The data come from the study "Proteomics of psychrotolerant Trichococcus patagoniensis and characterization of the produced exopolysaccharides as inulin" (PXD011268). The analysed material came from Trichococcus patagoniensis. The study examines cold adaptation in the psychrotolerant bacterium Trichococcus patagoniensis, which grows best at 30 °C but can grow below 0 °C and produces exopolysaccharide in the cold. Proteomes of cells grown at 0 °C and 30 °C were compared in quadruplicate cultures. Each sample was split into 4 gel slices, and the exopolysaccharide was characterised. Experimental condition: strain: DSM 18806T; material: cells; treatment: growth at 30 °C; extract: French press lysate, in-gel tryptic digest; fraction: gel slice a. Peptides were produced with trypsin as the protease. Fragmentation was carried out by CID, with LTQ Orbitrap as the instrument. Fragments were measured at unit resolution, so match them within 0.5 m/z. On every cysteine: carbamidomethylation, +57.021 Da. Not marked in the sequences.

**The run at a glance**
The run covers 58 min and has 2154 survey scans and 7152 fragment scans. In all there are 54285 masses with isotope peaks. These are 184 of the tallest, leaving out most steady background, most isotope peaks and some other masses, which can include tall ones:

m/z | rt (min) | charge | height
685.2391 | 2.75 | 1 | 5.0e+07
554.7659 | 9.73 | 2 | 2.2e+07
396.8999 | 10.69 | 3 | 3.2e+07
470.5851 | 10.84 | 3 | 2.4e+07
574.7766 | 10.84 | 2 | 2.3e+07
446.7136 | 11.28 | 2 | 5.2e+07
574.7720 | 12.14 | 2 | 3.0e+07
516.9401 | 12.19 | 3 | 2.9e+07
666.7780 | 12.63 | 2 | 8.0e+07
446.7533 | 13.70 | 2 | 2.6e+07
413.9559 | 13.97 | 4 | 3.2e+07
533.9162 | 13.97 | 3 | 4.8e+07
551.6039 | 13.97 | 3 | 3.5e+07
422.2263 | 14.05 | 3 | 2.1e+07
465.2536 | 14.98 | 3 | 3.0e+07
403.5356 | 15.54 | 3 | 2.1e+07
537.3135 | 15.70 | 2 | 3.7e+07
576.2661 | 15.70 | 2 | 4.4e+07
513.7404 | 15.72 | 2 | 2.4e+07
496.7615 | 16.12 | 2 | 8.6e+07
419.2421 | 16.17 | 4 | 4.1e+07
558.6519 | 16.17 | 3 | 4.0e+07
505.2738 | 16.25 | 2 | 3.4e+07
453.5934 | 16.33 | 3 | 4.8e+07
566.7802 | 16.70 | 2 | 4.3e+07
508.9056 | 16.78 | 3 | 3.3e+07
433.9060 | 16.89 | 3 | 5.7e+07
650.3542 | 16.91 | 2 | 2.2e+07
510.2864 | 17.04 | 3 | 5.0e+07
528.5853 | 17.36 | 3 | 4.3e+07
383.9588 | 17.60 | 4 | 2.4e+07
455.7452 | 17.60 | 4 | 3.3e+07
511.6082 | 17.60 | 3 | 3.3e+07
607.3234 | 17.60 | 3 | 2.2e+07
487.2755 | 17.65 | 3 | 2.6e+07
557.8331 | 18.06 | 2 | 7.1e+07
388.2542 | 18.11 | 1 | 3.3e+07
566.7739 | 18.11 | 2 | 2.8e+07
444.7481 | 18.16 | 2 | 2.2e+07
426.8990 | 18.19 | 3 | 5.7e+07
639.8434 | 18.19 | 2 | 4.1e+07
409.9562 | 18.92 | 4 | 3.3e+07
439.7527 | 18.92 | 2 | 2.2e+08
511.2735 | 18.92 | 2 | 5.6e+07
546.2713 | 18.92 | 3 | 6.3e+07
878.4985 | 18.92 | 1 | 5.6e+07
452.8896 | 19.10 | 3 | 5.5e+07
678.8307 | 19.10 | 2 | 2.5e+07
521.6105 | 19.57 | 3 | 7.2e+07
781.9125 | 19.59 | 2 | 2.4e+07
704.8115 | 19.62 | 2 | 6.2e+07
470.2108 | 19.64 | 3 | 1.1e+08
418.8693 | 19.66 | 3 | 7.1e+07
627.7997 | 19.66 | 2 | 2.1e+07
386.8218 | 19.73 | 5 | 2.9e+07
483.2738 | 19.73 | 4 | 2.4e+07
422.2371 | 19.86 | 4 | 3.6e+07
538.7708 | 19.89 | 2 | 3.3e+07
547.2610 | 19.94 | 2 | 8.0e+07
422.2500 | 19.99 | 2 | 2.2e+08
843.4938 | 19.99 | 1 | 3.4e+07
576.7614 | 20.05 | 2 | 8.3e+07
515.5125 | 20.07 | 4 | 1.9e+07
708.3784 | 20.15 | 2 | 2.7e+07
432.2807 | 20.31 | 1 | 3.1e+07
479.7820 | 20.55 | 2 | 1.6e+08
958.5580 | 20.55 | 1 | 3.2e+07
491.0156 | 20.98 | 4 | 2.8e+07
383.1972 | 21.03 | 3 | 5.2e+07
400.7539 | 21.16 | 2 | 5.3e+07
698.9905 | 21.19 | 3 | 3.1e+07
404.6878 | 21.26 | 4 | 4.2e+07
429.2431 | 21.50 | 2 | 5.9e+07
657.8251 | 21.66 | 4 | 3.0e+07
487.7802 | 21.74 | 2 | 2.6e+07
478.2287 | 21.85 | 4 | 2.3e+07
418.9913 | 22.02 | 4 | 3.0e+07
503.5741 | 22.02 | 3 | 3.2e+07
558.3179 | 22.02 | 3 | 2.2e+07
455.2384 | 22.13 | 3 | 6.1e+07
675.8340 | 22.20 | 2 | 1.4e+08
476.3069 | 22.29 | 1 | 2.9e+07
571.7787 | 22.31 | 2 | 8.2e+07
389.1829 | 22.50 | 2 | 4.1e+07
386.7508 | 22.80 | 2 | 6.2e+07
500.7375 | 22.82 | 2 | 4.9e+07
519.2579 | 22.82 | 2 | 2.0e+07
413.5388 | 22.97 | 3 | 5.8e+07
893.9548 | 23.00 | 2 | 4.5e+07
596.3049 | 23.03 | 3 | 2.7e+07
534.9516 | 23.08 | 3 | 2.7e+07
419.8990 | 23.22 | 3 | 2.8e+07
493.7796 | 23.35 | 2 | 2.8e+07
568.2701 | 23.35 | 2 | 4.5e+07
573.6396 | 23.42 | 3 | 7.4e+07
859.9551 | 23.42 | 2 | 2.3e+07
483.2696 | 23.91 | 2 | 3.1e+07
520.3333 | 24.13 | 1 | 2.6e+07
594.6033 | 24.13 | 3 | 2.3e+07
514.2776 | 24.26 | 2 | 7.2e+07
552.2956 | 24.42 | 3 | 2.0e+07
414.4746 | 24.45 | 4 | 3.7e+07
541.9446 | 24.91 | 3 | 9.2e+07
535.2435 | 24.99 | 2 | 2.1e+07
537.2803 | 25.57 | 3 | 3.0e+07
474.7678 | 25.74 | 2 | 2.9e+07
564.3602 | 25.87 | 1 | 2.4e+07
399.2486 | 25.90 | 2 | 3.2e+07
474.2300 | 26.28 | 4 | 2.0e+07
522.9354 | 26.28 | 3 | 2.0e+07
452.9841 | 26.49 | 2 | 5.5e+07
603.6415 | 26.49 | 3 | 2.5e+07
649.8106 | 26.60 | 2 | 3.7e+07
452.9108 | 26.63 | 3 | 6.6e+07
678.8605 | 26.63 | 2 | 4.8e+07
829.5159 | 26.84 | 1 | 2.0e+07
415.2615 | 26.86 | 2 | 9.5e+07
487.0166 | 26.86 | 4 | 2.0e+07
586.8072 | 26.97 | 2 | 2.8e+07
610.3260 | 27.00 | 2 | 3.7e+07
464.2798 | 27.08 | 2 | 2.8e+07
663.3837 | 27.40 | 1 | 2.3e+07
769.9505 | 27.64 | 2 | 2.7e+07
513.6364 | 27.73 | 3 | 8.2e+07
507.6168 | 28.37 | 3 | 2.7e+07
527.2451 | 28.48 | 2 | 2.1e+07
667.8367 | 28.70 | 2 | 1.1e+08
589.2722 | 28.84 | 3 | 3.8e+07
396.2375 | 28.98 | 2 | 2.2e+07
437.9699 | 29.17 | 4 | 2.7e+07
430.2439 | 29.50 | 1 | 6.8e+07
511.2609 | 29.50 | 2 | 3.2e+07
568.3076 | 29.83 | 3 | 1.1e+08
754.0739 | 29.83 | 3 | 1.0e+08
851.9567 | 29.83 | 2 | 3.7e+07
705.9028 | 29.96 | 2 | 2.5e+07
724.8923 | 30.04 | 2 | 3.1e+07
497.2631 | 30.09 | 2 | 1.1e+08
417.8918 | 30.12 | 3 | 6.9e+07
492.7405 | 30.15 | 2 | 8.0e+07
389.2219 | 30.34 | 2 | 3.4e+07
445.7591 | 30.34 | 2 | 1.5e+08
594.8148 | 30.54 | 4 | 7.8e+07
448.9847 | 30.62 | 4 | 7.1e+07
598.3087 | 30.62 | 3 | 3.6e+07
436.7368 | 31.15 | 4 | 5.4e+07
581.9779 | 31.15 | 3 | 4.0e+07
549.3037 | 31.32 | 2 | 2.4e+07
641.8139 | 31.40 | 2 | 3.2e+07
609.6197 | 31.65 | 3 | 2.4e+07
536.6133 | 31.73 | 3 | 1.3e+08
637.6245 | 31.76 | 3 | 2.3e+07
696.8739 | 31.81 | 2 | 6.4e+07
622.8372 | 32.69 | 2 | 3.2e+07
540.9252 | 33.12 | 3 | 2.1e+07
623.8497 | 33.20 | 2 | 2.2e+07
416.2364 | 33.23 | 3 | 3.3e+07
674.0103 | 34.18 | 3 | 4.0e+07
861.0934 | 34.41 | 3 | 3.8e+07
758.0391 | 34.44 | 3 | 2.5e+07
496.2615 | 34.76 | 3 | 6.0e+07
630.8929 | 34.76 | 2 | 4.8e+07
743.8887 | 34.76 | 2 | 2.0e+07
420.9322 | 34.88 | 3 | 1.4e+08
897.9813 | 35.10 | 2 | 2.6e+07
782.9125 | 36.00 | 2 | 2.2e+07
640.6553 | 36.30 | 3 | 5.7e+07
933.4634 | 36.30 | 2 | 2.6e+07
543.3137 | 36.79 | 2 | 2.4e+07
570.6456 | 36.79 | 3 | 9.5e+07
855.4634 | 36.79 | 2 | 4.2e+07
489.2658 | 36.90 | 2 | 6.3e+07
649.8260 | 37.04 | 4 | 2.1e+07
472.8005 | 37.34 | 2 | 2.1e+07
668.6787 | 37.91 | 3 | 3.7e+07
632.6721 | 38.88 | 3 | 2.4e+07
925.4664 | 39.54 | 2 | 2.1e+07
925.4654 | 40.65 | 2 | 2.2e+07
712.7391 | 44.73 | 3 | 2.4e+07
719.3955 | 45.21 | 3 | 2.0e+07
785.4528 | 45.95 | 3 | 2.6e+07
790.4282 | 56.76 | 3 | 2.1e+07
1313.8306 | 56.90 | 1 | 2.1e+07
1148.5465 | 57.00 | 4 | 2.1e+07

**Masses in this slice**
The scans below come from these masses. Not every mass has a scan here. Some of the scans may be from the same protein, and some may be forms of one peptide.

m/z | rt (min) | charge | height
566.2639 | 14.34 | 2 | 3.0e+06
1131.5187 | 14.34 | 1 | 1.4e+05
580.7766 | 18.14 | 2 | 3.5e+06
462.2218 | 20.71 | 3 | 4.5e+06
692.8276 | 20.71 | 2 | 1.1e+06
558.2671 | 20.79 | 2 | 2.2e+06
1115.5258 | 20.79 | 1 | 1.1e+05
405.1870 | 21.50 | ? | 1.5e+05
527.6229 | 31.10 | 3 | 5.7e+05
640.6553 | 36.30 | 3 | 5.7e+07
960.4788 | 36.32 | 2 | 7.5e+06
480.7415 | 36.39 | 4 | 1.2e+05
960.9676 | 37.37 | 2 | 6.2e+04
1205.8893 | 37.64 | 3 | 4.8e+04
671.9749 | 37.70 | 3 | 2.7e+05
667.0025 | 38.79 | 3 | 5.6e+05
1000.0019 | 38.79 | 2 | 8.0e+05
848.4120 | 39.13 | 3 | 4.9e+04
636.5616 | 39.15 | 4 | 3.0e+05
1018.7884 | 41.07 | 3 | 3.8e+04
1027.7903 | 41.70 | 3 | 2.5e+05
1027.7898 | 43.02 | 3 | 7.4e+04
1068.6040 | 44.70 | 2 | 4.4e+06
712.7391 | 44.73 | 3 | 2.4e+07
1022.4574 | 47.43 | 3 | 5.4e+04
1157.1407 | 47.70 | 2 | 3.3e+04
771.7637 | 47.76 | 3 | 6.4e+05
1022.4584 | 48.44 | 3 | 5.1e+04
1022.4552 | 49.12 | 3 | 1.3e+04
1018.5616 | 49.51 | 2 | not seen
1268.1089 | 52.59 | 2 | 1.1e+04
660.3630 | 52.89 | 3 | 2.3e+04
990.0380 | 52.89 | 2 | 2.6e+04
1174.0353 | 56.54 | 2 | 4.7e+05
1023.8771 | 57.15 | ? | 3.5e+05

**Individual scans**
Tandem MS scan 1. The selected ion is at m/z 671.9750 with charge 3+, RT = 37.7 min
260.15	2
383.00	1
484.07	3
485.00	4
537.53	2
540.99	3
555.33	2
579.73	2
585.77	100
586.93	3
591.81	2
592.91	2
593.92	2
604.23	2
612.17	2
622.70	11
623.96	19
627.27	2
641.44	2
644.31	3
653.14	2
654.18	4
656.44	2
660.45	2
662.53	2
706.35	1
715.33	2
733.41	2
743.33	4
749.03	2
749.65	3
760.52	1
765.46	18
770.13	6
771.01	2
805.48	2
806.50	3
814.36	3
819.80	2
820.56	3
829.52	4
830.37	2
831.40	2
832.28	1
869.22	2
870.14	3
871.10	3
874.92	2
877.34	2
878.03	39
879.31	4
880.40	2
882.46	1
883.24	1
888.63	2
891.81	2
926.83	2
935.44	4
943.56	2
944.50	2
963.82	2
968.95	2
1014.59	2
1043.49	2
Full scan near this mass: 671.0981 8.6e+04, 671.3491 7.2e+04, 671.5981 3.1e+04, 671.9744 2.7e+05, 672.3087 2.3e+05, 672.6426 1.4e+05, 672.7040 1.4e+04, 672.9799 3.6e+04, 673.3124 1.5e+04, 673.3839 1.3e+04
Top candidate: SGDPQWVTESIAGMAHDGR [high, 99%]
From: Formate acetyltransferase (C8U37_10827, A0A2T5IKY9)
Peaks accounted for:
y4	484.07
y7 +GMA	743.33
y8 +A	814.36
y12^2+	622.70
y14^2+ +WV	765.46
y15^2+ +Q	829.52
y16^2+ +P	878.03
y16^3+	585.77
y17^2+ +D	935.44
y17^3+	623.96
y18^2+ +G	963.82
b5	485.00
b7 +WV	770.13
b8 +T	871.10
b6-H2O	653.14
b6-NH3	654.18
b7 iso1	771.01

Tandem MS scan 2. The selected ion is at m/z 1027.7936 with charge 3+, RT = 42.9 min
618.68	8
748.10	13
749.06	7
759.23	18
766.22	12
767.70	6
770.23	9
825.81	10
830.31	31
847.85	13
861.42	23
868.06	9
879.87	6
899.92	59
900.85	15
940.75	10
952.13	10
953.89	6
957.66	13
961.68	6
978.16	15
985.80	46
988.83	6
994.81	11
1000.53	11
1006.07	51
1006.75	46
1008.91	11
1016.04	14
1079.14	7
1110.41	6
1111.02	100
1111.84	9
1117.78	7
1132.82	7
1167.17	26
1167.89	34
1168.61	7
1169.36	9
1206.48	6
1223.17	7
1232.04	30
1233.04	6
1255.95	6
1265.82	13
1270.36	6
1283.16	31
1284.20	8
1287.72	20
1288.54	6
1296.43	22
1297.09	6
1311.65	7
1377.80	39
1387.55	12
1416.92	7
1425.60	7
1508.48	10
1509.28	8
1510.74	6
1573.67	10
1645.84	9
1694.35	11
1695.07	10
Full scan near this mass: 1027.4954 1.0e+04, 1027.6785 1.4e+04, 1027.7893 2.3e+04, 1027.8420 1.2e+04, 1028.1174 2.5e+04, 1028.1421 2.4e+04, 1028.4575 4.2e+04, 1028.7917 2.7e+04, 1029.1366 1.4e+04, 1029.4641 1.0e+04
Top candidate: TPEYQELYSGDPQWVTES[+27.9949]IAGM[+15.9949]AHDGR [low, 55%]; else TPEYQELYSGDPQWVT[+27.9949]ESIAGM[+15.9949]AHDGR [very low, 35%]
The fragments leave the site open.
From: Formate acetyltransferase (C8U37_10827, A0A2T5IKY9)
Peaks accounted for under the best match:
y7	759.23
y8 +A	830.31
y13	1387.55
y14 +W	1573.67
y16^2+ +PQ	899.92
y17^2+ +D	957.66
y18^2+ +G	985.80
y20^2+ +YS	1111.02
y21^2+ +L	1167.89
y22^2+ +E	1232.04
y23^2+ +Q	1296.43
y24^2+ +Y	1377.80
y25^3+ +E	961.68
b6	748.10
b7 +L	861.42
b10 +YSG	1168.61
b13 +DPQ	1508.48
b14^2+ +W	847.85
b25^2+	1425.60
y11-H2O	1169.36
y12-H2O	1270.36
y22-H2O^2+	1223.17
b6 iso1	749.06
b13 iso1	1509.28

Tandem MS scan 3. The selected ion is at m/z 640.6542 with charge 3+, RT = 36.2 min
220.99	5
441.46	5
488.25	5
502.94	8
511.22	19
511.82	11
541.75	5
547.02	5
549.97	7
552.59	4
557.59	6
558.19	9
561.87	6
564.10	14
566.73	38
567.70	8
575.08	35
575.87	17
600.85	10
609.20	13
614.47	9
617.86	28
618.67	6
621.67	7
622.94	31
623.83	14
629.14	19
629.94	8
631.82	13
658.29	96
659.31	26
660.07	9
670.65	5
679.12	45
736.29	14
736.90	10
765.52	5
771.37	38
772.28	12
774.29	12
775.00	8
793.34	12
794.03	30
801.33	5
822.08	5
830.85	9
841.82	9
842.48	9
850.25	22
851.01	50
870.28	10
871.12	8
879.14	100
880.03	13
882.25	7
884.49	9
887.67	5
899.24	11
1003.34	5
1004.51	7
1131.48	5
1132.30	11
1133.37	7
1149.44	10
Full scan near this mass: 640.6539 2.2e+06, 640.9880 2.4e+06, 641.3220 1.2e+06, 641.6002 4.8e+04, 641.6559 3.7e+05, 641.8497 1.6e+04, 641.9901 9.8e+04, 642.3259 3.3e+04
Top candidate: YGNNDDRADQIGIDLLK [high, 99%]
From: Formate acetyltransferase (C8U37_10827, A0A2T5IKY9)
Peaks accounted for:
y4	488.25
y6 +GI	658.29
y7 +I	771.37
y13^2+	736.29
y14^2+ +N	793.34
y15^2+ +N	850.25
y16^2+ +G	879.14
b2 +YG	220.99
b5 +NND	564.10
b9^2+	511.22
b10 +Q	1149.44
b10^2+	575.08
b11^2+ +I	631.82
b14^2+ +GID	774.29
b15^2+ +L	830.85
b16^2+ +L	887.67
b5-NH3	547.02
b9-H2O	1003.34
b11-H2O^2+	622.94
b6 or y12^2+	679.12
y6 iso1	659.31
y7 iso1	772.28

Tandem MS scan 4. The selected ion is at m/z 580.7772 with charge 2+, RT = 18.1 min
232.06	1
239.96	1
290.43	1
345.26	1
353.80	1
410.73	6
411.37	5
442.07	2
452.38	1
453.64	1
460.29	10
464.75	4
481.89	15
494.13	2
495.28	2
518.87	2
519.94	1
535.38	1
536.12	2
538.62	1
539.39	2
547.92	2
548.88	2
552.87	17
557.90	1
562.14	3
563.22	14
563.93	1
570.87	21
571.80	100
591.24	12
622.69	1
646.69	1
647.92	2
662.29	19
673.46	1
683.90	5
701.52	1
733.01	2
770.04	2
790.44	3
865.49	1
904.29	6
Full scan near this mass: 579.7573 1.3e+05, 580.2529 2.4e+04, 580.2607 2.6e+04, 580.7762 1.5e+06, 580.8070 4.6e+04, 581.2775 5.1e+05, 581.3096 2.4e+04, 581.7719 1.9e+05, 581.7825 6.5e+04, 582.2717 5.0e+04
Top candidate: QQNGAAMS[+27.9949]LGR [fairly high, 90%]
From: Formate acetyltransferase (C8U37_10827, A0A2T5IKY9)
Peaks accounted for:
y4	460.29
y5 +M	591.24
y6 +A	662.29
y8 +GA	790.44
y9 +N	904.29
b4-NH3	411.37
prec-H2O^2+	571.80

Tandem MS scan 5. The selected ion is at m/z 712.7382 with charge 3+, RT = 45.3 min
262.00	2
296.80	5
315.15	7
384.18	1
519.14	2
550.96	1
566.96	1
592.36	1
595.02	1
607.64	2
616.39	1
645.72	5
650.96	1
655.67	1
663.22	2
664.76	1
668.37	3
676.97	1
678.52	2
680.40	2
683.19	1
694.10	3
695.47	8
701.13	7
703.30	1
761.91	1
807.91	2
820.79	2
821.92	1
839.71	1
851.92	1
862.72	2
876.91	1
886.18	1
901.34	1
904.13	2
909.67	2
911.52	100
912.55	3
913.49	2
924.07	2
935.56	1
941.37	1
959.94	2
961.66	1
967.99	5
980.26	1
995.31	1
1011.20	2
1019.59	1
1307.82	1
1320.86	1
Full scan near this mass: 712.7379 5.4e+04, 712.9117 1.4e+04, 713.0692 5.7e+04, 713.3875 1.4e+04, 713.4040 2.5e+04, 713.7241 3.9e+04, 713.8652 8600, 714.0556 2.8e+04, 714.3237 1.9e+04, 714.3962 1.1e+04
Top candidate: NSIPTTSILTITSNVVYGKK [fairly high, 90%]
From: Formate acetyltransferase (C8U37_10827, A0A2T5IKY9)
Peaks accounted for:
y17^2+	911.52
y18^2+ +I	967.99
y18^3+	645.72
b7	701.13

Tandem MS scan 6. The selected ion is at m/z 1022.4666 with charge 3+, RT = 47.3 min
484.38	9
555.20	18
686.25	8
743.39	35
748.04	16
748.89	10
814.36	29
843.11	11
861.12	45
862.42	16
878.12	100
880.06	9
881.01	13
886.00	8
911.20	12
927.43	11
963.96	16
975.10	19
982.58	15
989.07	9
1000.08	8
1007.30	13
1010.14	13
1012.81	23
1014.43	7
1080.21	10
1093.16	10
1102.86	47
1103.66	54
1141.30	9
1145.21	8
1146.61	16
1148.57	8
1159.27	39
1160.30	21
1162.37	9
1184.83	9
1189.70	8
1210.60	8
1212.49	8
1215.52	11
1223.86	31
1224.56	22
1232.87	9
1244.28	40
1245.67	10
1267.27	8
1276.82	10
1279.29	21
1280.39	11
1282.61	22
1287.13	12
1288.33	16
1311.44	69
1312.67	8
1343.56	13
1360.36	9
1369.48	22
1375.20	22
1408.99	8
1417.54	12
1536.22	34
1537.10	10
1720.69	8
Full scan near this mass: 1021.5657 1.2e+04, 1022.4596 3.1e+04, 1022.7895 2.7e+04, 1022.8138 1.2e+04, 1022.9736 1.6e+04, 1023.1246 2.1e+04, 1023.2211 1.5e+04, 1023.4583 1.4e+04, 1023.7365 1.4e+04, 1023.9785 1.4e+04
Against scan 1, the neutral mass is about 1051.47 Da heavier. Shared peaks include scan 1's y7, y8, y16^2+ and y18^2+.
Top candidate: TPEYQELYS[+27.9949]GDPQWVTESIAGMAHDGR [medium, 80%]
From: Formate acetyltransferase (C8U37_10827, A0A2T5IKY9), if the peptide is right
Peaks accounted for:
y5	555.20
y6 +M	686.25
y7 +G	743.39
y8 +A	814.36
y9 +I	927.43
y10 +S	1014.43
y12 +TE	1244.28
y13 +V	1343.56
y16^2+ +PQW	878.12
y18^2+ +GD	963.96
y20^2+ +YS[+27.9949]	1102.86
y21^2+ +L	1159.27
y22^2+ +E	1223.86
y23^2+ +Q	1288.33
y24^2+ +Y	1369.48
b6	748.04
b7 +L	861.12
b11	1311.44
b15^2+	911.20
b20^2+	1162.37
b25^2+	1417.54
b8-NH3	1007.30
b23-H2O^2+	1282.61
b24^2+ or y24-H2O^2+	1360.36

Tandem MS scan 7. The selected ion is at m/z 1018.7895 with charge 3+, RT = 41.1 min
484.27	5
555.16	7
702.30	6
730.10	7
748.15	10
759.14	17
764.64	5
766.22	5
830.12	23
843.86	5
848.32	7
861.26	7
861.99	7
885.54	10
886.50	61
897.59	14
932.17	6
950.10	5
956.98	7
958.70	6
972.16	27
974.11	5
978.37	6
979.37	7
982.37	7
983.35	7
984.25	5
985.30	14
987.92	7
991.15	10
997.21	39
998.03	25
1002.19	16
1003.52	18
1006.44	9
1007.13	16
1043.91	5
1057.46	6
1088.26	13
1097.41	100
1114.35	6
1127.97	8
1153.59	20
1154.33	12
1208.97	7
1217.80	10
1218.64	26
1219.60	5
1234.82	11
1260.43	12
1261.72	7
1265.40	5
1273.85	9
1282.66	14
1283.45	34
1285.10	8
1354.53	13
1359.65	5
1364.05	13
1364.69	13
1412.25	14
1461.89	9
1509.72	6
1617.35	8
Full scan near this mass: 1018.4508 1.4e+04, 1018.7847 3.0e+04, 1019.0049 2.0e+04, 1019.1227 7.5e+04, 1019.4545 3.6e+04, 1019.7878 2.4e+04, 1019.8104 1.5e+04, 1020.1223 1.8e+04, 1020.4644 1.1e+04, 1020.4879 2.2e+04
Top candidate: TPEYQELYSGDPQ[+0.9840]WVTESIAGM[+15.9949]AHDGR [fairly high, 95%]
From: Formate acetyltransferase (C8U37_10827, A0A2T5IKY9)
Peaks accounted for:
y4	484.27
y5 +A	555.16
y6 +M[+15.9949]	702.30
y7 +G	759.14
y8 +A	830.12
y12	1260.43
y13 +V	1359.65
y16^2+ +PQ[+0.9840]W	886.50
y18^2+ +GD	972.16
y20^2+ +YS	1097.41
y21^2+ +L	1154.33
y22^2+ +E	1218.64
y23^2+ +Q	1282.66
y24^2+ +Y	1364.05
y26^3+ +PE	985.30
b6	748.15
b7 +L	861.26
b11	1283.45
b14^2+ +PQ[+0.9840]W	848.32
b15^2+ +V	897.59
b24^2+	1354.53
b25^2+ +D	1412.25
b6-H2O	730.10
b8-H2O	1006.44
b11-H2O	1265.40

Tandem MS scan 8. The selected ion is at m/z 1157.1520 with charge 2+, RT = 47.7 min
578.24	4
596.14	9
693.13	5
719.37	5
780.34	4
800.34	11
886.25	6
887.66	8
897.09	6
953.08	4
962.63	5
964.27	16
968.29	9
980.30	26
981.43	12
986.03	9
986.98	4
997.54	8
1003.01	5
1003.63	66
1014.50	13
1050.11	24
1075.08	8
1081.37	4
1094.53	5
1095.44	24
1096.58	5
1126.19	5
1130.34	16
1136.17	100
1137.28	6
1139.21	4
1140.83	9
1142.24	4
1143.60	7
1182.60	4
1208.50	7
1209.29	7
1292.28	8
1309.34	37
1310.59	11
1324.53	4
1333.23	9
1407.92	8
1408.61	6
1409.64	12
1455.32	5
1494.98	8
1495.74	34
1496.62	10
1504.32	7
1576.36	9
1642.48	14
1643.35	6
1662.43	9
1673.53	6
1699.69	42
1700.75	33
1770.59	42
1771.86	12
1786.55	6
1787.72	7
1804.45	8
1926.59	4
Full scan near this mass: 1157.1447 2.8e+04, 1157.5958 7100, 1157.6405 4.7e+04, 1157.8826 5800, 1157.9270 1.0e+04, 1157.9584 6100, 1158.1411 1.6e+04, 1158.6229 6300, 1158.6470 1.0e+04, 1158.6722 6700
Top candidate: TLATGVAGFSVTIDSLSAIKYAK [fairly high, 90%]
From: Formate acetyltransferase (C8U37_10827, A0A2T5IKY9)
Peaks accounted for:
y6	693.13
y7 +S	780.34
y9 +SL	980.30
y10 +D	1095.44
y11 +I	1208.50
y12 +T	1309.34
y13 +V	1408.61
y14 +S	1495.74
y15 +F	1642.48
y16 +G	1699.69
y17 +A	1770.59
y19 +GV	1926.59
y19^2+	964.27
y20^2+ +T	1014.50
y21^2+ +A	1050.11
b14	1333.23
y12-NH3	1292.28
b7-H2O	596.14
b9-H2O	800.34
b18-H2O	1673.53
b19-H2O	1786.55
y9 iso1	981.43
y10 iso1	1096.58
y14 iso1	1496.62
y15 iso1	1643.35
y16 iso1	1700.75

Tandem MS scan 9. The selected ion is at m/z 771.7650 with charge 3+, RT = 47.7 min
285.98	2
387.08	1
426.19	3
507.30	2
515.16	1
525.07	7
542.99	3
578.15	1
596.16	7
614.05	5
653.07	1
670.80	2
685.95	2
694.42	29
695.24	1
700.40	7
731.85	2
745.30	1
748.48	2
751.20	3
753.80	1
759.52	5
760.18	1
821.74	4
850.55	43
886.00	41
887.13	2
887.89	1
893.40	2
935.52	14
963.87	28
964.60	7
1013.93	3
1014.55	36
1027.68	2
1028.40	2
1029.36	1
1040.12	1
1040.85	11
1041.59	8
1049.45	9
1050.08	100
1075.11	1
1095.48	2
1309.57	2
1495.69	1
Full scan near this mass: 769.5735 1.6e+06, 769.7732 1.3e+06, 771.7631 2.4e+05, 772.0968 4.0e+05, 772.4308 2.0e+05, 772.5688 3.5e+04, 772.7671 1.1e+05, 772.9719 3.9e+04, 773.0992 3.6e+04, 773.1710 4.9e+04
The same neutral mass as scan 8, at another charge and at about the same time. The peaks in common include that scan's y19^2+, y20^2+ and y21^2+.
Top candidate: TLATGVAGFSVTIDSLSAIKYAK [high, 99%]
From: Formate acetyltransferase (C8U37_10827, A0A2T5IKY9)
Peaks accounted for:
y14^2+	748.48
y16^2+ +GF	850.55
y17^2+ +A	886.00
y18^2+ +V	935.52
y19^2+ +G	963.87
y20^2+ +T	1014.55
y21^2+ +A	1050.08
y21^3+	700.40
y21-H2O^2+	1040.85
y21-H2O^3+	694.42
b5-H2O	426.19

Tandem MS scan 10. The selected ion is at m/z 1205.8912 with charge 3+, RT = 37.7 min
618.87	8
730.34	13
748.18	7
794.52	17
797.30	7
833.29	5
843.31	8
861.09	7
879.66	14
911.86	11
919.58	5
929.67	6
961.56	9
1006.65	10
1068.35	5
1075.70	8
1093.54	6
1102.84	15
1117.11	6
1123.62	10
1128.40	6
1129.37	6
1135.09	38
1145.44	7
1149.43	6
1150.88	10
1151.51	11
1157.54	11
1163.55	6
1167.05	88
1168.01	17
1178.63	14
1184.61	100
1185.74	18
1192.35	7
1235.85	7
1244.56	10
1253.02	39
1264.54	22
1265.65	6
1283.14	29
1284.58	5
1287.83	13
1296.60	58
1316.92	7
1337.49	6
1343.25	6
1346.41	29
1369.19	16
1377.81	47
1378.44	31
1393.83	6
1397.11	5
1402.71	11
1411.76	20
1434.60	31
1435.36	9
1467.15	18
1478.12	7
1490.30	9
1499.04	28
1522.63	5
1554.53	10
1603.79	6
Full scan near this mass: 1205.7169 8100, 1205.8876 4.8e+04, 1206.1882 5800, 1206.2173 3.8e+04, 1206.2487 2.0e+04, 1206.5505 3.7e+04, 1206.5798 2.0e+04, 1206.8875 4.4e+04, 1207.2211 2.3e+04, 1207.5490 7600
Against scan 7, this peptide measures about 561.31 Da heavier. Shared peaks include that scan's b6 and b25^2+. Shifted by that mass, divided by the ion's charge: scan 7's y16^2+ to 1167.05 (y21^2+ here), y18^2+ to 1253.02 (y23^2+ here), y20^2+ to 1377.81 (y25^2+ here), y21^2+ to 1434.60 (y26^2+ here), y22^2+ to 1499.04 (y27^2+ here).
Top candidate: TPEYQELYSGDPQWVTESIAGM[+15.9949]AHDGRSM[+15.9949]VTK [fairly high, 90%]
From: Formate acetyltransferase (C8U37_10827, A0A2T5IKY9)
Peaks accounted for:
y7	794.52
y11	1264.54
y17^2+	911.86
y18^2+ +V	961.56
y21^2+ +PQW	1167.05
y23^2+ +GD	1253.02
y24^2+ +S	1296.60
y25^2+ +Y	1377.81
y26^2+ +L	1434.60
y27^2+ +E	1499.04
b6	748.18
b25^2+	1411.76
b30^3+	1123.62
b31^3+ +T	1157.54
y25-H2O^2+	1369.19
y27-H2O^2+	1490.30
b6-H2O	730.34
b7-H2O	843.31
b9-H2O	1093.54
b25-H2O^2+	1402.71
y11 iso1	1265.65

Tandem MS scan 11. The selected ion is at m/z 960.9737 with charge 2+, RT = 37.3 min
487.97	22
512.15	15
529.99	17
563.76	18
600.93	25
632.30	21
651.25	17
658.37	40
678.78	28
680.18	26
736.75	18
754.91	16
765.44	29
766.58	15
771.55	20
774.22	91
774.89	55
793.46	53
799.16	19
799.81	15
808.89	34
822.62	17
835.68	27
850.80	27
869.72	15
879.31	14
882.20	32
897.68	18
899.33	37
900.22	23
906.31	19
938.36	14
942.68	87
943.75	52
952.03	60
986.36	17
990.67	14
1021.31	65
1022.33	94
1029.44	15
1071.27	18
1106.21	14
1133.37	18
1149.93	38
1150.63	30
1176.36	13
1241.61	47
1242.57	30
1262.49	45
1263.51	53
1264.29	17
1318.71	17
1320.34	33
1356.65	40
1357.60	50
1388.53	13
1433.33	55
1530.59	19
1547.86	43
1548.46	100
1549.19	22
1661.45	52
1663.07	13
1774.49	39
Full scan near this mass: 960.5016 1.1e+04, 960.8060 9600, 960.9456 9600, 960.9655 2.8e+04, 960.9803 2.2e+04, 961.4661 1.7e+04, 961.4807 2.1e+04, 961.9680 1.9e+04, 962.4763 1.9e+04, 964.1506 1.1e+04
Compared with scan 3, the neutral mass is about 0.99 Da heavier. Shared peaks include that scan's b11^2+, y4, y6, y7 and y14^2+.
Top candidate: YGN[+0.9840]NDDRADQIGIDLLK [medium, 80%]; else YGNN[+0.9840]DDRADQIGIDLLK [very low, 10%]; else YGNNDDRADQ[+0.9840]IGIDLLK [very low, 5%]
The fragments leave the site open.
From: Formate acetyltransferase (C8U37_10827, A0A2T5IKY9)
Peaks accounted for under the best match:
y4	487.97
y6 +GI	658.37
y7 +I	771.55
y8 +Q	899.33
y11 +RAD	1241.61
y12 +D	1356.65
y12^2+	678.78
y14^2+ +ND	793.46
y15^2+ +N[+0.9840]	850.80
b6	680.18
b9 +RAD	1022.33
b11 +QI	1263.51
b11^2+	632.30
b12 +G	1320.34
b13 +I	1433.33
b14 +D	1548.46
b14^2+	774.89
b15 +L	1661.45
b16 +L	1774.49
b10-NH3	1133.37
b14-H2O	1530.59
prec-H2O^2+	952.03
y8 iso1	900.22
y11 iso1	1242.57

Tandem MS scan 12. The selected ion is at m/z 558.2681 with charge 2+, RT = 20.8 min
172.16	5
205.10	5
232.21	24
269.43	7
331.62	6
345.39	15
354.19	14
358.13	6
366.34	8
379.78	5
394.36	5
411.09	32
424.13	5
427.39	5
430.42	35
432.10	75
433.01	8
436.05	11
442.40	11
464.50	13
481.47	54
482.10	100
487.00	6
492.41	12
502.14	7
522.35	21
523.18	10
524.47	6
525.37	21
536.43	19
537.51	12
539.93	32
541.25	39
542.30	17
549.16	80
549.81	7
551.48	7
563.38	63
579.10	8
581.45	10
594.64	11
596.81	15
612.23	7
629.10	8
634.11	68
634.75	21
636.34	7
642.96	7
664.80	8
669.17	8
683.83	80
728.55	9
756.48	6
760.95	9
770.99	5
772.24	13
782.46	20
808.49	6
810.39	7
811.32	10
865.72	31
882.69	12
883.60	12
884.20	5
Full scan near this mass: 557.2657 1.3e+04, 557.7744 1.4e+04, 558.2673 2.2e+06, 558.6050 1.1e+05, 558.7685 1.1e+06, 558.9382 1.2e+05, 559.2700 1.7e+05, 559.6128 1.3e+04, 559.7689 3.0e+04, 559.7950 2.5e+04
Top candidate: [-17.0265]-QQNGAAMSLGR [high, 99%]
From: Formate acetyltransferase (C8U37_10827, A0A2T5IKY9)
Peaks accounted for:
y2 +GR	232.21
y3 +L	345.39
y4 +S	432.10
y5 +M	563.38
y6 +A	634.11
b3 +[-17.0265]-QQN	354.19
b4 +G	411.09
b5 +A	482.10
b9	884.20
prec-H2O^2+	549.16
y4 iso1	433.01

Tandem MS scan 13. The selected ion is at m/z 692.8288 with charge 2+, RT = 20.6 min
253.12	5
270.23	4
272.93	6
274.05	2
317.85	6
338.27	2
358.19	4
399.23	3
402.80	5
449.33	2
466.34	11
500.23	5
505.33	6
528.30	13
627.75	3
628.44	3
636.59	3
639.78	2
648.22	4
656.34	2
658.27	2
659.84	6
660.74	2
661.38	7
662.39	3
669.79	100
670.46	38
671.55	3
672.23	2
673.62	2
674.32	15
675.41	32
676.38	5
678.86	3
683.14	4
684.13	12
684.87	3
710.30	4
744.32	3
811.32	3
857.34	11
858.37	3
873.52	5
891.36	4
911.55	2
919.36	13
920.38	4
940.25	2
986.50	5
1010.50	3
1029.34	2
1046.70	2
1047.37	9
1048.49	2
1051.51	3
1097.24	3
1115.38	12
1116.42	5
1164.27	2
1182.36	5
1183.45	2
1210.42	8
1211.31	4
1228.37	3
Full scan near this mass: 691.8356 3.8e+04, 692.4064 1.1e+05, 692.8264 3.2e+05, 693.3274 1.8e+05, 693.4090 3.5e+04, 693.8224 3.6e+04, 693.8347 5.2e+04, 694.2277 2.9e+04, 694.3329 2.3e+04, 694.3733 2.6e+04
Top candidate: LREEFS[+27.9949]EQYR [fairly high, 85%]
From: Formate acetyltransferase (C8U37_10827, A0A2T5IKY9)
Peaks accounted for:
y3 +QYR	466.34
y5 +S[+27.9949]E	710.30
y6 +F	857.34
y7 +E	986.50
y8 +E	1115.38
b2 +LR	270.23
b3 +E	399.23
b4 +E	528.30
b5 +F	675.41
b7 +S[+27.9949]E	919.36
b8 +Q	1047.37
b9 +Y	1210.42
b2-NH3	253.12
b5-NH3	658.27
b8-H2O	1029.34
a4	500.23
prec-H2O^2+	684.13
b5 iso1	676.38
y6 iso1	858.37
b7 iso1	920.38
b8 iso1	1048.49
y8 iso1	1116.42
b9 iso1	1211.31

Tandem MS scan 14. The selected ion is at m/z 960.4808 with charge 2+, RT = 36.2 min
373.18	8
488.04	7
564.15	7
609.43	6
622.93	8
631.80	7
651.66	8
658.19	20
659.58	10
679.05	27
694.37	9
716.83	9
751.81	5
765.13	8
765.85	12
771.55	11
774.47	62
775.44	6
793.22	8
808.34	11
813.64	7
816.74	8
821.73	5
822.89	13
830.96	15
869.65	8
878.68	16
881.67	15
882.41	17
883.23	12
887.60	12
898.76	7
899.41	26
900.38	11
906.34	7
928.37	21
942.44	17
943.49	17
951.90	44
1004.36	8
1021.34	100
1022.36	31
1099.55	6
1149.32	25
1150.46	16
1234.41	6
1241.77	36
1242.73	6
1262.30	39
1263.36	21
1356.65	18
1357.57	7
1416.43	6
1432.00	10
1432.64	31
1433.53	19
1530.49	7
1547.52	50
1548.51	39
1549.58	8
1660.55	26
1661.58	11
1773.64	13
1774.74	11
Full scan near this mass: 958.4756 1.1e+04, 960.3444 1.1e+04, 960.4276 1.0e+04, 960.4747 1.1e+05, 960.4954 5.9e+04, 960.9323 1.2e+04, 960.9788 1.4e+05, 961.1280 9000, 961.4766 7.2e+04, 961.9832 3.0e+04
The same neutral mass as scan 3, in a different charge state and at about the same time. Shared peaks include that scan's b11^2+, b14^2+, b15^2+, b16^2+, y4, y6, y7 and y14^2+.
Top candidate: YGNNDDRADQIGIDLLK [high, 99%]
From: Formate acetyltransferase (C8U37_10827, A0A2T5IKY9)
Peaks accounted for:
y3 +LLK	373.18
y4 +D	488.04
y6 +GI	658.19
y7 +I	771.55
y8 +Q	899.41
y11 +RAD	1241.77
y12 +D	1356.65
y14^2+ +ND	793.22
b5	564.15
b6 +D	679.05
b8 +RA	906.34
b9 +D	1021.34
b10 +Q	1149.32
b11 +I	1262.30
b11^2+	631.80
b13 +GI	1432.64
b13^2+	716.83
b14 +D	1547.52
b14^2+	774.47
b15 +L	1660.55
b15^2+	830.96
b16 +L	1773.64
b16^2+	887.60
y8-NH3	882.41
b9-NH3	1004.36
b14-NH3	1530.49
a11	1234.41
y8-NH3 iso1	883.23
y8 iso1	900.38
b9 iso1	1022.36
b10 iso1	1150.46
y11 iso1	1242.73
b11 iso1	1263.36
y12 iso1	1357.57
b13 iso1	1433.53
b14 iso1	1548.51
b15 iso1	1661.58
b16 iso1	1774.74

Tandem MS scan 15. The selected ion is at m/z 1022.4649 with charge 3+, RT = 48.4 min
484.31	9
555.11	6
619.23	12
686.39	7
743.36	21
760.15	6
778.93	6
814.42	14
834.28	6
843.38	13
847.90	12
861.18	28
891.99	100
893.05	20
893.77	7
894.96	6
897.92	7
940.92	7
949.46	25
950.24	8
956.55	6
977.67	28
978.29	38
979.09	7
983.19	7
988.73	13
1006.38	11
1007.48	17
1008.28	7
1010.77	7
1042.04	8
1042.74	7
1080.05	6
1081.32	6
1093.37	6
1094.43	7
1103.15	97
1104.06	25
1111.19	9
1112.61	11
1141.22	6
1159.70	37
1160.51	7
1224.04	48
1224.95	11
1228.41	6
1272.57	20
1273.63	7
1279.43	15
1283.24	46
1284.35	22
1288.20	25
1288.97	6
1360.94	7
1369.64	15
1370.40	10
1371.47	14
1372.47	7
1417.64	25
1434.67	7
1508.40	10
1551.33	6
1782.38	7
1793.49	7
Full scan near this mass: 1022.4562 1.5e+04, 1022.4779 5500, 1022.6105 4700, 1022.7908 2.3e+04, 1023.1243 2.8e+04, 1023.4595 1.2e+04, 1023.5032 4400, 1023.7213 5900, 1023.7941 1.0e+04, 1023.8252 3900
Against scan 1, this peptide measures about 1051.47 Da heavier. Recurring here: scan 1's y4, y7 and y8.
Top candidate: TPEYQELYSGDPQWVTES[+27.9949]IAGMAHDGR [medium, 70%]; else TPEYQELYSGDPQWVT[+27.9949]ESIAGMAHDGR [very low, 20%]
The fragments leave the site open.
From: Formate acetyltransferase (C8U37_10827, A0A2T5IKY9)
Peaks accounted for under the best match:
y4	484.31
y5 +A	555.11
y7 +GM	743.36
y8 +A	814.42
y12	1272.57
y13 +V	1371.47
y16^2+ +PQW	891.99
y17^2+ +D	949.46
y18^2+ +G	978.29
y20^2+ +YS	1103.15
y21^2+ +L	1159.70
y22^2+ +E	1224.04
y23^2+ +Q	1288.20
y24^2+ +Y	1369.64
y25^3+ +E	956.55
y26^3+ +P	988.73
b5	619.23
b7 +EL	861.18
b13	1508.40
b14^2+ +W	847.90
b25^2+	1417.64
b8-H2O	1006.38
b8-NH3	1007.48
b9-H2O	1093.37
y15^2+ or b7-H2O	843.38
y12 iso1	1273.63
y13 iso1	1372.47

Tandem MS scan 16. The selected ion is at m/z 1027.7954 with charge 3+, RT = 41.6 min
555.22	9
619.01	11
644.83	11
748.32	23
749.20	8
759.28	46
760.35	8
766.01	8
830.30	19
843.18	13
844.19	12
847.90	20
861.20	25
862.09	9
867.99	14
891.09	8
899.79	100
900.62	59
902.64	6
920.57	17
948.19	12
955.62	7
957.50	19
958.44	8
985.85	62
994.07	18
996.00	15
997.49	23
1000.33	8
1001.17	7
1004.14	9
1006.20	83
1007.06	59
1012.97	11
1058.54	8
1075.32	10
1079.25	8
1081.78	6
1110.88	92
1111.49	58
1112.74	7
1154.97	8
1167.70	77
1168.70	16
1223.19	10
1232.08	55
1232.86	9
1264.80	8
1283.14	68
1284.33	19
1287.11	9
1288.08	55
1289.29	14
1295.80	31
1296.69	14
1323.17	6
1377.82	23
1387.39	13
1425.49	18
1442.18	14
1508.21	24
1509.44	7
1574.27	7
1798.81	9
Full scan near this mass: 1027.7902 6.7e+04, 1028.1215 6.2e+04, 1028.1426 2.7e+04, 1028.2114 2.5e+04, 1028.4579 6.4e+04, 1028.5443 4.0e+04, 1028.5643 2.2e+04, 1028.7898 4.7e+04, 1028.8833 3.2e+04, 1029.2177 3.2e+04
Compared with scan 7, this peptide measures about 27.02 Da heavier. Shared peaks include scan 7's b6, b7, b14^2+, y5, y7 and y8. Moved by the same mass, divided by the ion's charge: that scan's b25^2+ to 1425.49, y16^2+ to 899.79, y18^2+ to 985.85, y20^2+ to 1110.88, y21^2+ to 1167.70.
Top candidate: TPEYQELYSGDPQWVTES[+27.9949]IAGM[+15.9949]AHDGR [medium, 75%]; else TPEYQELYSGDPQWVT[+27.9949]ESIAGM[+15.9949]AHDGR [very low, 15%]
The fragments leave the site open.
From: Formate acetyltransferase (C8U37_10827, A0A2T5IKY9)
Peaks accounted for under the best match:
y5	555.22
y7 +GM[+15.9949]	759.28
y8 +A	830.30
y10 +S[+27.9949]I	1058.54
y12^2+ +TE	644.83
y13 +V	1387.39
y16 +PQW	1798.81
y16^2+	899.79
y17^2+ +D	957.50
y18^2+ +G	985.85
y20^2+ +YS	1110.88
y21^2+ +L	1167.70
y22^2+ +E	1232.08
y23^2+ +Q	1295.80
y24^2+ +Y	1377.82
y25^2+ +E	1442.18
y26^3+ +P	994.07
b5	619.01
b6 +E	748.32
b7 +L	861.20
b14^2+	847.90
b25^2+	1425.49
y23-H2O^2+	1287.11
b8-H2O	1006.20
b16^2+ or y17-H2O^2+	948.19
b6 iso1	749.20
y7 iso1	760.35
b7 iso1	862.09
b8-H2O iso1	1007.06

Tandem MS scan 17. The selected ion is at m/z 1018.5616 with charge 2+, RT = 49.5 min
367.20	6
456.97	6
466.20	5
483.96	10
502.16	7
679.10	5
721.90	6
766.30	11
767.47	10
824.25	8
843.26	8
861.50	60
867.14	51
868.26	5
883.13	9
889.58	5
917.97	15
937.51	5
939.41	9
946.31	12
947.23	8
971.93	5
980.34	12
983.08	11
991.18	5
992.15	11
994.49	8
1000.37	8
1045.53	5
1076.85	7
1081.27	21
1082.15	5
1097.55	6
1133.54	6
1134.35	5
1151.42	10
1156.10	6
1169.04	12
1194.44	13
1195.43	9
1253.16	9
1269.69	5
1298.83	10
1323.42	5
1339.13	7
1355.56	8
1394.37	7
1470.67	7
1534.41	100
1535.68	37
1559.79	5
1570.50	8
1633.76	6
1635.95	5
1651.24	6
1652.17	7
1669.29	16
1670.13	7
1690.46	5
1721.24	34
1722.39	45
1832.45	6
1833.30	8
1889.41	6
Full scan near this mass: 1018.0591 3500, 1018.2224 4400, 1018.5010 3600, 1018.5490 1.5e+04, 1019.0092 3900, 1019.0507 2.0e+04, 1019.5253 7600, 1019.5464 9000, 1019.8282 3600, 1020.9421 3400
Top candidate: NSIPTT[+27.9949]SILTITSNVVYGK [very low, 35%]; else NSIPT[+27.9949]TSILTITSNVVYGK [very low, 30%]; else NSIPTTS[+27.9949]ILTITSNVVYGK [very low, 20%]
The fragments leave the site open.
From: Formate acetyltransferase (C8U37_10827, A0A2T5IKY9)
Peaks accounted for under the best match:
y3 +YGK	367.20
y4 +V	466.20
y6 +NV	679.10
y7 +S	766.30
y8 +T	867.14
y9 +I	980.34
y10 +T	1081.27
y11 +L	1194.44
y16^2+	861.50
y17^2+ +I	917.97
b15	1570.50
b8-H2O	824.25
b9-H2O	937.51
b11-H2O	1151.42
y8 iso1	868.26
y10 iso1	1082.15
y11 iso1	1195.43

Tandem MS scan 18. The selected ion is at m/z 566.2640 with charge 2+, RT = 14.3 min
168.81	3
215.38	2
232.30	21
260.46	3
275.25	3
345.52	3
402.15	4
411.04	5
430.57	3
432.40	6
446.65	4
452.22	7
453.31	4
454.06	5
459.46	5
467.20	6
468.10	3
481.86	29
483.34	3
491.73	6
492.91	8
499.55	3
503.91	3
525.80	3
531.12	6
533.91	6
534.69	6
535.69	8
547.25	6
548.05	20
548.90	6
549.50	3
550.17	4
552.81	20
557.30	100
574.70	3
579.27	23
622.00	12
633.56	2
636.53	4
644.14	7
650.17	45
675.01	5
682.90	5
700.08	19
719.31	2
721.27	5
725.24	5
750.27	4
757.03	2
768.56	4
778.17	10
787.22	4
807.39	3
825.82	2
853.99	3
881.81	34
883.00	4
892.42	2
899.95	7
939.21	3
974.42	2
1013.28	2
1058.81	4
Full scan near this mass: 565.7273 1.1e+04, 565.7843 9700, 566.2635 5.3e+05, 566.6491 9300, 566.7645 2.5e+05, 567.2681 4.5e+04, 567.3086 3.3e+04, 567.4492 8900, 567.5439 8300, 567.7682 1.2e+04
Against scan 12, the neutral mass is about 15.99 Da heavier. Shared peaks include that scan's b4, b5 and y2. Shifted by that mass: scan 12's y5 to 579.27, y6 to 650.17.
Top candidate: [-17.0265]-QQNGAAM[+15.9949]SLGR [high, 99%]
From: Formate acetyltransferase (C8U37_10827, A0A2T5IKY9)
Peaks accounted for:
y2 +GR	232.30
y5 +M[+15.9949]SL	579.27
y6 +A	650.17
y7 +A	721.27
y8 +G	778.17
b4	411.04
b5 +A	481.86
b6 +A	552.81
b7 +M[+15.9949]	700.08
b8 +S	787.22
b10-H2O	939.21
prec-H2O^2+	557.30

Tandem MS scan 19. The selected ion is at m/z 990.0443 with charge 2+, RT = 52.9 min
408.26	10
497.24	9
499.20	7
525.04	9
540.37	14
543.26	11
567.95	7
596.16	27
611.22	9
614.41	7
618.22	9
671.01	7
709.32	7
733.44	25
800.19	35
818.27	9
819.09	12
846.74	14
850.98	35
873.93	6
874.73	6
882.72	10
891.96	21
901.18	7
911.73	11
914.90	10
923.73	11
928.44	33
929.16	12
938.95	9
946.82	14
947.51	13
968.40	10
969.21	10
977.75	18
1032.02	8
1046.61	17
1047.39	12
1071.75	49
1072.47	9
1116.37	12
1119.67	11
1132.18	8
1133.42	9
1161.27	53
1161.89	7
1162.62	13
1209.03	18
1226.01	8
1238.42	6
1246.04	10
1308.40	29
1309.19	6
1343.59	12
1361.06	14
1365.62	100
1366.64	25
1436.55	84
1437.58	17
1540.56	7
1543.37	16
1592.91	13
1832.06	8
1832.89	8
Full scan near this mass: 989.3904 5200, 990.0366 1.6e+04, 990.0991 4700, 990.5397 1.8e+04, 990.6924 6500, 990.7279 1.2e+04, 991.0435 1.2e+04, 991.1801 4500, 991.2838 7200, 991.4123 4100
Relative to scan 8, the neutral mass is about 334.22 Da lighter. Moved by the same mass: scan 8's y14 to 1161.27 (y11 here), y16 to 1365.62 (y13 here), y17 to 1436.55 (y14 here).
Top candidate: TLATGVAGFS[+27.9949]VTIDSLSAIK [fairly high, 90%]
From: Formate acetyltransferase (C8U37_10827, A0A2T5IKY9)
Peaks accounted for:
y6	618.22
y7 +D	733.44
y9 +TI	947.51
y10 +V	1046.61
y11 +S[+27.9949]	1161.27
y13 +GF	1365.62
y14 +A	1436.55
y16 +GV	1592.91
b6	543.26
b7 +A	614.41
b9 +GF	818.27
b12 +S[+27.9949]VT	1133.42
y18-H2O^2+	873.93
b7-H2O	596.16
b9-H2O	800.19
b14-H2O	1343.59
y13 iso1	1366.64
y14 iso1	1437.58

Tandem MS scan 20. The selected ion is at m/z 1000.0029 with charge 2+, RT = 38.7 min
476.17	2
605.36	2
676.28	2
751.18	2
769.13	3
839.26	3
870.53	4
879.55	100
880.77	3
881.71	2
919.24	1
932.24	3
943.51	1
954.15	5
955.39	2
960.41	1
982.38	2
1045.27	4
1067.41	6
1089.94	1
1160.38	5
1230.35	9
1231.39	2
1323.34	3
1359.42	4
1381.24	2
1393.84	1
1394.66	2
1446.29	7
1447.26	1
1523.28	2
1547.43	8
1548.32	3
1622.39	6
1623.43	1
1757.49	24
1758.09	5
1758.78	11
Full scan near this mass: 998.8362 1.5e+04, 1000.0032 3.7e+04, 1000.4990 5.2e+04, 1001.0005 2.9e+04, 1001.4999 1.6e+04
Top candidate: LQPITSEYLDYAEVTEK [high, 99%]
From: Formate acetyltransferase (C8U37_10827, A0A2T5IKY9)
Peaks accounted for:
y7	839.26
y8 +D	954.15
y9 +L	1067.41
y10 +Y	1230.35
y11 +E	1359.42
y12 +S	1446.29
y13 +T	1547.43
y15 +PI	1757.49
y15^2+	879.55
b7	769.13
b8 +Y	932.24
b9 +L	1045.27
b10 +D	1160.38
b11 +Y	1323.34
b12 +A	1394.66
b13 +E	1523.28
b14 +V	1622.39
b7-H2O	751.18
y10 iso1	1231.39
y12 iso1	1447.26
y13 iso1	1548.32
b14 iso1	1623.43

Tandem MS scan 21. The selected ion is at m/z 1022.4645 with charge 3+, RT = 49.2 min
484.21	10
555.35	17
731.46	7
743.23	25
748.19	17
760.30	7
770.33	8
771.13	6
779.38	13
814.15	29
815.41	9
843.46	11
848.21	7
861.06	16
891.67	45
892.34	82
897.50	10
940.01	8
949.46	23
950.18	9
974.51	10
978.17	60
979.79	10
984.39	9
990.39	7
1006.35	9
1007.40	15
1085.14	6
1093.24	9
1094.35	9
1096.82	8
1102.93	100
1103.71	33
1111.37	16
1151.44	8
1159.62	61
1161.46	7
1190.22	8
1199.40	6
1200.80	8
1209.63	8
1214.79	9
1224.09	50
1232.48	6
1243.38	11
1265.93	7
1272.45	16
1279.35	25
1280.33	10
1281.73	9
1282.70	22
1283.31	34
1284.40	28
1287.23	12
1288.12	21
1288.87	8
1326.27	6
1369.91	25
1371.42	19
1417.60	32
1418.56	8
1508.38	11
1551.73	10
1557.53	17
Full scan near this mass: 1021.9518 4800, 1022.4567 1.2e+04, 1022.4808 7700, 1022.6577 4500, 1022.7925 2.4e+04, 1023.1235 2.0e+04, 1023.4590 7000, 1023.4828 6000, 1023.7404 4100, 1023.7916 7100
Compared with scan 1, the neutral mass is about 1051.47 Da heavier. Shared peaks include scan 1's y4, y7 and y8.
Top candidate: TPEYQELYSGDPQWVTES[+27.9949]IAGMAHDGR [low, 55%]; else TPEYQELYSGDPQWVT[+27.9949]ESIAGMAHDGR [very low, 35%]
The fragments leave the site open.
From: Formate acetyltransferase (C8U37_10827, A0A2T5IKY9)
Peaks accounted for under the best match:
y4	484.21
y5 +A	555.35
y7 +GM	743.23
y8 +A	814.15
y12	1272.45
y13 +V	1371.42
y14 +W	1557.53
y14^2+	779.38
y15^2+ +Q	843.46
y16^2+ +P	892.34
y17^2+ +D	949.46
y18^2+ +G	978.17
y20^2+ +YS	1102.93
y21^2+ +L	1159.62
y22^2+ +E	1224.09
y23^2+ +Q	1288.12
y24^2+ +Y	1369.91
b6	748.19
b7 +L	861.06
b9 +YS	1111.37
b11 +GD	1283.31
b13 +PQ	1508.38
b14^2+ +W	848.21
b15^2+ +V	897.50
b21^2+	1190.22
b25^2+	1417.60
y14-H2O^2+	770.33
b8-H2O	1006.35
b10-NH3	1151.44
b23-H2O^2+	1282.70
b11 iso1	1284.40

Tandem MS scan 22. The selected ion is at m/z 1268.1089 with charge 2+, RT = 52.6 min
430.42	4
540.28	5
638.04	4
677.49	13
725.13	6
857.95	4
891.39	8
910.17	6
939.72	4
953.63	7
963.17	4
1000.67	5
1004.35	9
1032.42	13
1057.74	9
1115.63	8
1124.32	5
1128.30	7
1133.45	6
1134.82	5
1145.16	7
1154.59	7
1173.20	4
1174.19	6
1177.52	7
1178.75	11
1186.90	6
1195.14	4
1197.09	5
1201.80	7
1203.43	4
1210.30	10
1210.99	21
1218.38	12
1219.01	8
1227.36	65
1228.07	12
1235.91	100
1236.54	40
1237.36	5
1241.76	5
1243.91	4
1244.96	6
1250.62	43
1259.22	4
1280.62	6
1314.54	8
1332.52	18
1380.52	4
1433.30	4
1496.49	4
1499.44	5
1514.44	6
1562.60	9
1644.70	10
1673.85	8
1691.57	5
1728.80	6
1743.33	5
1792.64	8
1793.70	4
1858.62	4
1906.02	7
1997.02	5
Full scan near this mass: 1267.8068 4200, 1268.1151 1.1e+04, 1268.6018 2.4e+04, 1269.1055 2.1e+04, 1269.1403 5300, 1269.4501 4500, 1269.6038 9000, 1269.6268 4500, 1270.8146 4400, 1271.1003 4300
Top candidate: DLENGTLTEETAQEIVDHFVM[+15.9949]K [high, 99%]
From: Formate acetyltransferase (C8U37_10827, A0A2T5IKY9)
Peaks accounted for:
y4	540.28
y5 +H	677.49
y7 +VD	891.39
y8 +I	1004.35
y9 +E	1133.45
y11 +AQ	1332.52
y13 +ET	1562.60
y14 +E	1691.57
y15 +T	1792.64
y16^2+ +L	953.63
y18^2+ +GT	1032.42
y21^2+ +LEN	1210.99
b11	1203.43
b15	1644.70
b17 +VD	1858.62
y11-H2O	1314.54
y14-H2O	1673.85
b7-H2O	725.13
b14-NH3	1514.44
y15 iso1	1793.70

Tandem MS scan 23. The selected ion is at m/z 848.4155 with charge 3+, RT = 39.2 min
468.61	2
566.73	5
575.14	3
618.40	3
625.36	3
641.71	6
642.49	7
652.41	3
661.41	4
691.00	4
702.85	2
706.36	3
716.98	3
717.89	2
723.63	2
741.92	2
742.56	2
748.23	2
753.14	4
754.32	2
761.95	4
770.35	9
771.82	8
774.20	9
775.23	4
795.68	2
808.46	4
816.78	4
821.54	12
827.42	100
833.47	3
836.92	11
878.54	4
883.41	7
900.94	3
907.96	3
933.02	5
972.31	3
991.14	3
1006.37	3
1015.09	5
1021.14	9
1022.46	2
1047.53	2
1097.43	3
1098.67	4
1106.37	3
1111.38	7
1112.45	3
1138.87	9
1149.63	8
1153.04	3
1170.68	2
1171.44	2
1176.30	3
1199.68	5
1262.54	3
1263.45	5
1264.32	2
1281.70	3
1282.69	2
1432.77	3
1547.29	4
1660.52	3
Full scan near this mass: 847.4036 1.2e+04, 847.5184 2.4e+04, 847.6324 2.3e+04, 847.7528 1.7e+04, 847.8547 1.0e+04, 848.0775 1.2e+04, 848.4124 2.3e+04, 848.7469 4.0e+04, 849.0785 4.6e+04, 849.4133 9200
Relative to scan 14, this peptide measures about 623.28 Da heavier. Shared peaks include that scan's b9, b11, b13, b13^2+ and b14^2+. Shifted by that mass: that scan's y6 to 1281.70 (y11 here).
Top candidate: YGNNDDRADQIGIDLLKQYM[+15.9949]GK [high, 99%]
From: Formate acetyltransferase (C8U37_10827, A0A2T5IKY9)
Peaks accounted for:
y6	770.35
y7 +L	883.41
y11	1281.70
y13^2+ +QI	761.95
y16^2+ +RAD	933.02
b9	1021.14
b11 +QI	1262.54
b13 +GI	1432.77
b13^2+	716.98
b14^2+ +D	774.20
b20^2+	1170.68
y11 iso1	1282.69

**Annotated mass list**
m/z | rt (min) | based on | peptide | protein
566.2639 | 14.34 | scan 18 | [-17.0265]-QQNGAAM[+15.9949]SLGR | Formate acetyltransferase (A0A2T5IKY9)
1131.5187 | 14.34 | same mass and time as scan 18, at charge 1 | [-17.0265]-QQNGAAM[+15.9949]SLGR | Formate acetyltransferase (A0A2T5IKY9)
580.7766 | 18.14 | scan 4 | QQNGAAMS[+27.9949]LGR | Formate acetyltransferase (A0A2T5IKY9)
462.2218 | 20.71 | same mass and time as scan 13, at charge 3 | LREEFS[+27.9949]EQYR | Formate acetyltransferase (A0A2T5IKY9)
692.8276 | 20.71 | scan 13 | LREEFS[+27.9949]EQYR | Formate acetyltransferase (A0A2T5IKY9)
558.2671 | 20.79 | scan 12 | [-17.0265]-QQNGAAMSLGR | Formate acetyltransferase (A0A2T5IKY9)
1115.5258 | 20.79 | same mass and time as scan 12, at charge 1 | [-17.0265]-QQNGAAMSLGR | Formate acetyltransferase (A0A2T5IKY9)
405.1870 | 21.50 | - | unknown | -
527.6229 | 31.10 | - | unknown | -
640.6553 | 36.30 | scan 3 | YGNNDDRADQIGIDLLK | Formate acetyltransferase (A0A2T5IKY9)
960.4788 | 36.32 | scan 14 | YGNNDDRADQIGIDLLK | Formate acetyltransferase (A0A2T5IKY9)
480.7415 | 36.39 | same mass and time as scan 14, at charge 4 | YGNNDDRADQIGIDLLK | Formate acetyltransferase (A0A2T5IKY9)
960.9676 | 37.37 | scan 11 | YGN[+0.9840]NDDRADQIGIDLLK (site uncertain) | Formate acetyltransferase (A0A2T5IKY9)
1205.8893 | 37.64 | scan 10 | TPEYQELYSGDPQWVTESIAGM[+15.9949]AHDGRSM[+15.9949]VTK | Formate acetyltransferase (A0A2T5IKY9)
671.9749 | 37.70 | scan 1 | SGDPQWVTESIAGMAHDGR | Formate acetyltransferase (A0A2T5IKY9)
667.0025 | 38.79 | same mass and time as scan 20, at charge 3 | LQPITSEYLDYAEVTEK | Formate acetyltransferase (A0A2T5IKY9)
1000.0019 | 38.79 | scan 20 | LQPITSEYLDYAEVTEK | Formate acetyltransferase (A0A2T5IKY9)
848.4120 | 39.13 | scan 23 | YGNNDDRADQIGIDLLKQYM[+15.9949]GK | Formate acetyltransferase (A0A2T5IKY9)
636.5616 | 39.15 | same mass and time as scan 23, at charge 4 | YGNNDDRADQIGIDLLKQYM[+15.9949]GK | Formate acetyltransferase (A0A2T5IKY9)
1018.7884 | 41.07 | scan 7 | TPEYQELYSGDPQ[+0.9840]WVTESIAGM[+15.9949]AHDGR | Formate acetyltransferase (A0A2T5IKY9)
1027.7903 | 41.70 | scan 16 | TPEYQELYSGDPQWVTES[+27.9949]IAGM[+15.9949]AHDGR (site uncertain) | Formate acetyltransferase (A0A2T5IKY9)
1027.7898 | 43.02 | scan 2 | TPEYQELYSGDPQWVTES[+27.9949]IAGM[+15.9949]AHDGR (site uncertain) | Formate acetyltransferase (A0A2T5IKY9)
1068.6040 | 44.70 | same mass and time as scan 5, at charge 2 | NSIPTTSILTITSNVVYGKK | Formate acetyltransferase (A0A2T5IKY9)
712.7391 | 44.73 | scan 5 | NSIPTTSILTITSNVVYGKK | Formate acetyltransferase (A0A2T5IKY9)
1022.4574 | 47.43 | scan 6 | TPEYQELYS[+27.9949]GDPQWVTESIAGMAHDGR (uncertain) | Formate acetyltransferase (A0A2T5IKY9), if the peptide is right
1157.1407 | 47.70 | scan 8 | TLATGVAGFSVTIDSLSAIKYAK | Formate acetyltransferase (A0A2T5IKY9)
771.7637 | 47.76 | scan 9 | TLATGVAGFSVTIDSLSAIKYAK | Formate acetyltransferase (A0A2T5IKY9)
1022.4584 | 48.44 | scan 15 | TPEYQELYSGDPQWVTES[+27.9949]IAGMAHDGR (site uncertain) | Formate acetyltransferase (A0A2T5IKY9)
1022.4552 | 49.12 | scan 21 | TPEYQELYSGDPQWVTES[+27.9949]IAGMAHDGR (site uncertain) | Formate acetyltransferase (A0A2T5IKY9)
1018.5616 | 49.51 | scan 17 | NSIPTT[+27.9949]SILTITSNVVYGK (site uncertain) | Formate acetyltransferase (A0A2T5IKY9)
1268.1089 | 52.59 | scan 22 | DLENGTLTEETAQEIVDHFVM[+15.9949]K | Formate acetyltransferase (A0A2T5IKY9)
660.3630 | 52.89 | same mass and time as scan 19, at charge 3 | TLATGVAGFS[+27.9949]VTIDSLSAIK | Formate acetyltransferase (A0A2T5IKY9)
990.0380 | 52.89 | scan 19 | TLATGVAGFS[+27.9949]VTIDSLSAIK | Formate acetyltransferase (A0A2T5IKY9)
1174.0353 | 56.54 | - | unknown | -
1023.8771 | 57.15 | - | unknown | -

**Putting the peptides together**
- Scans 1, 2, 3, 4, 5, 7, 8, 9, 10, 11, 12, 13, 14, 15, 16, 17, 18, 19, 20, 21, 22 and 23: 13 peptides of Formate acetyltransferase (C8U37_10827, A0A2T5IKY9). These scans cover residues 208-217, 257-267, 279-300, 309-340, 450-466, 509-531, 554-575 and 584-603 of its 742 residues. Scan 6 may belong here too.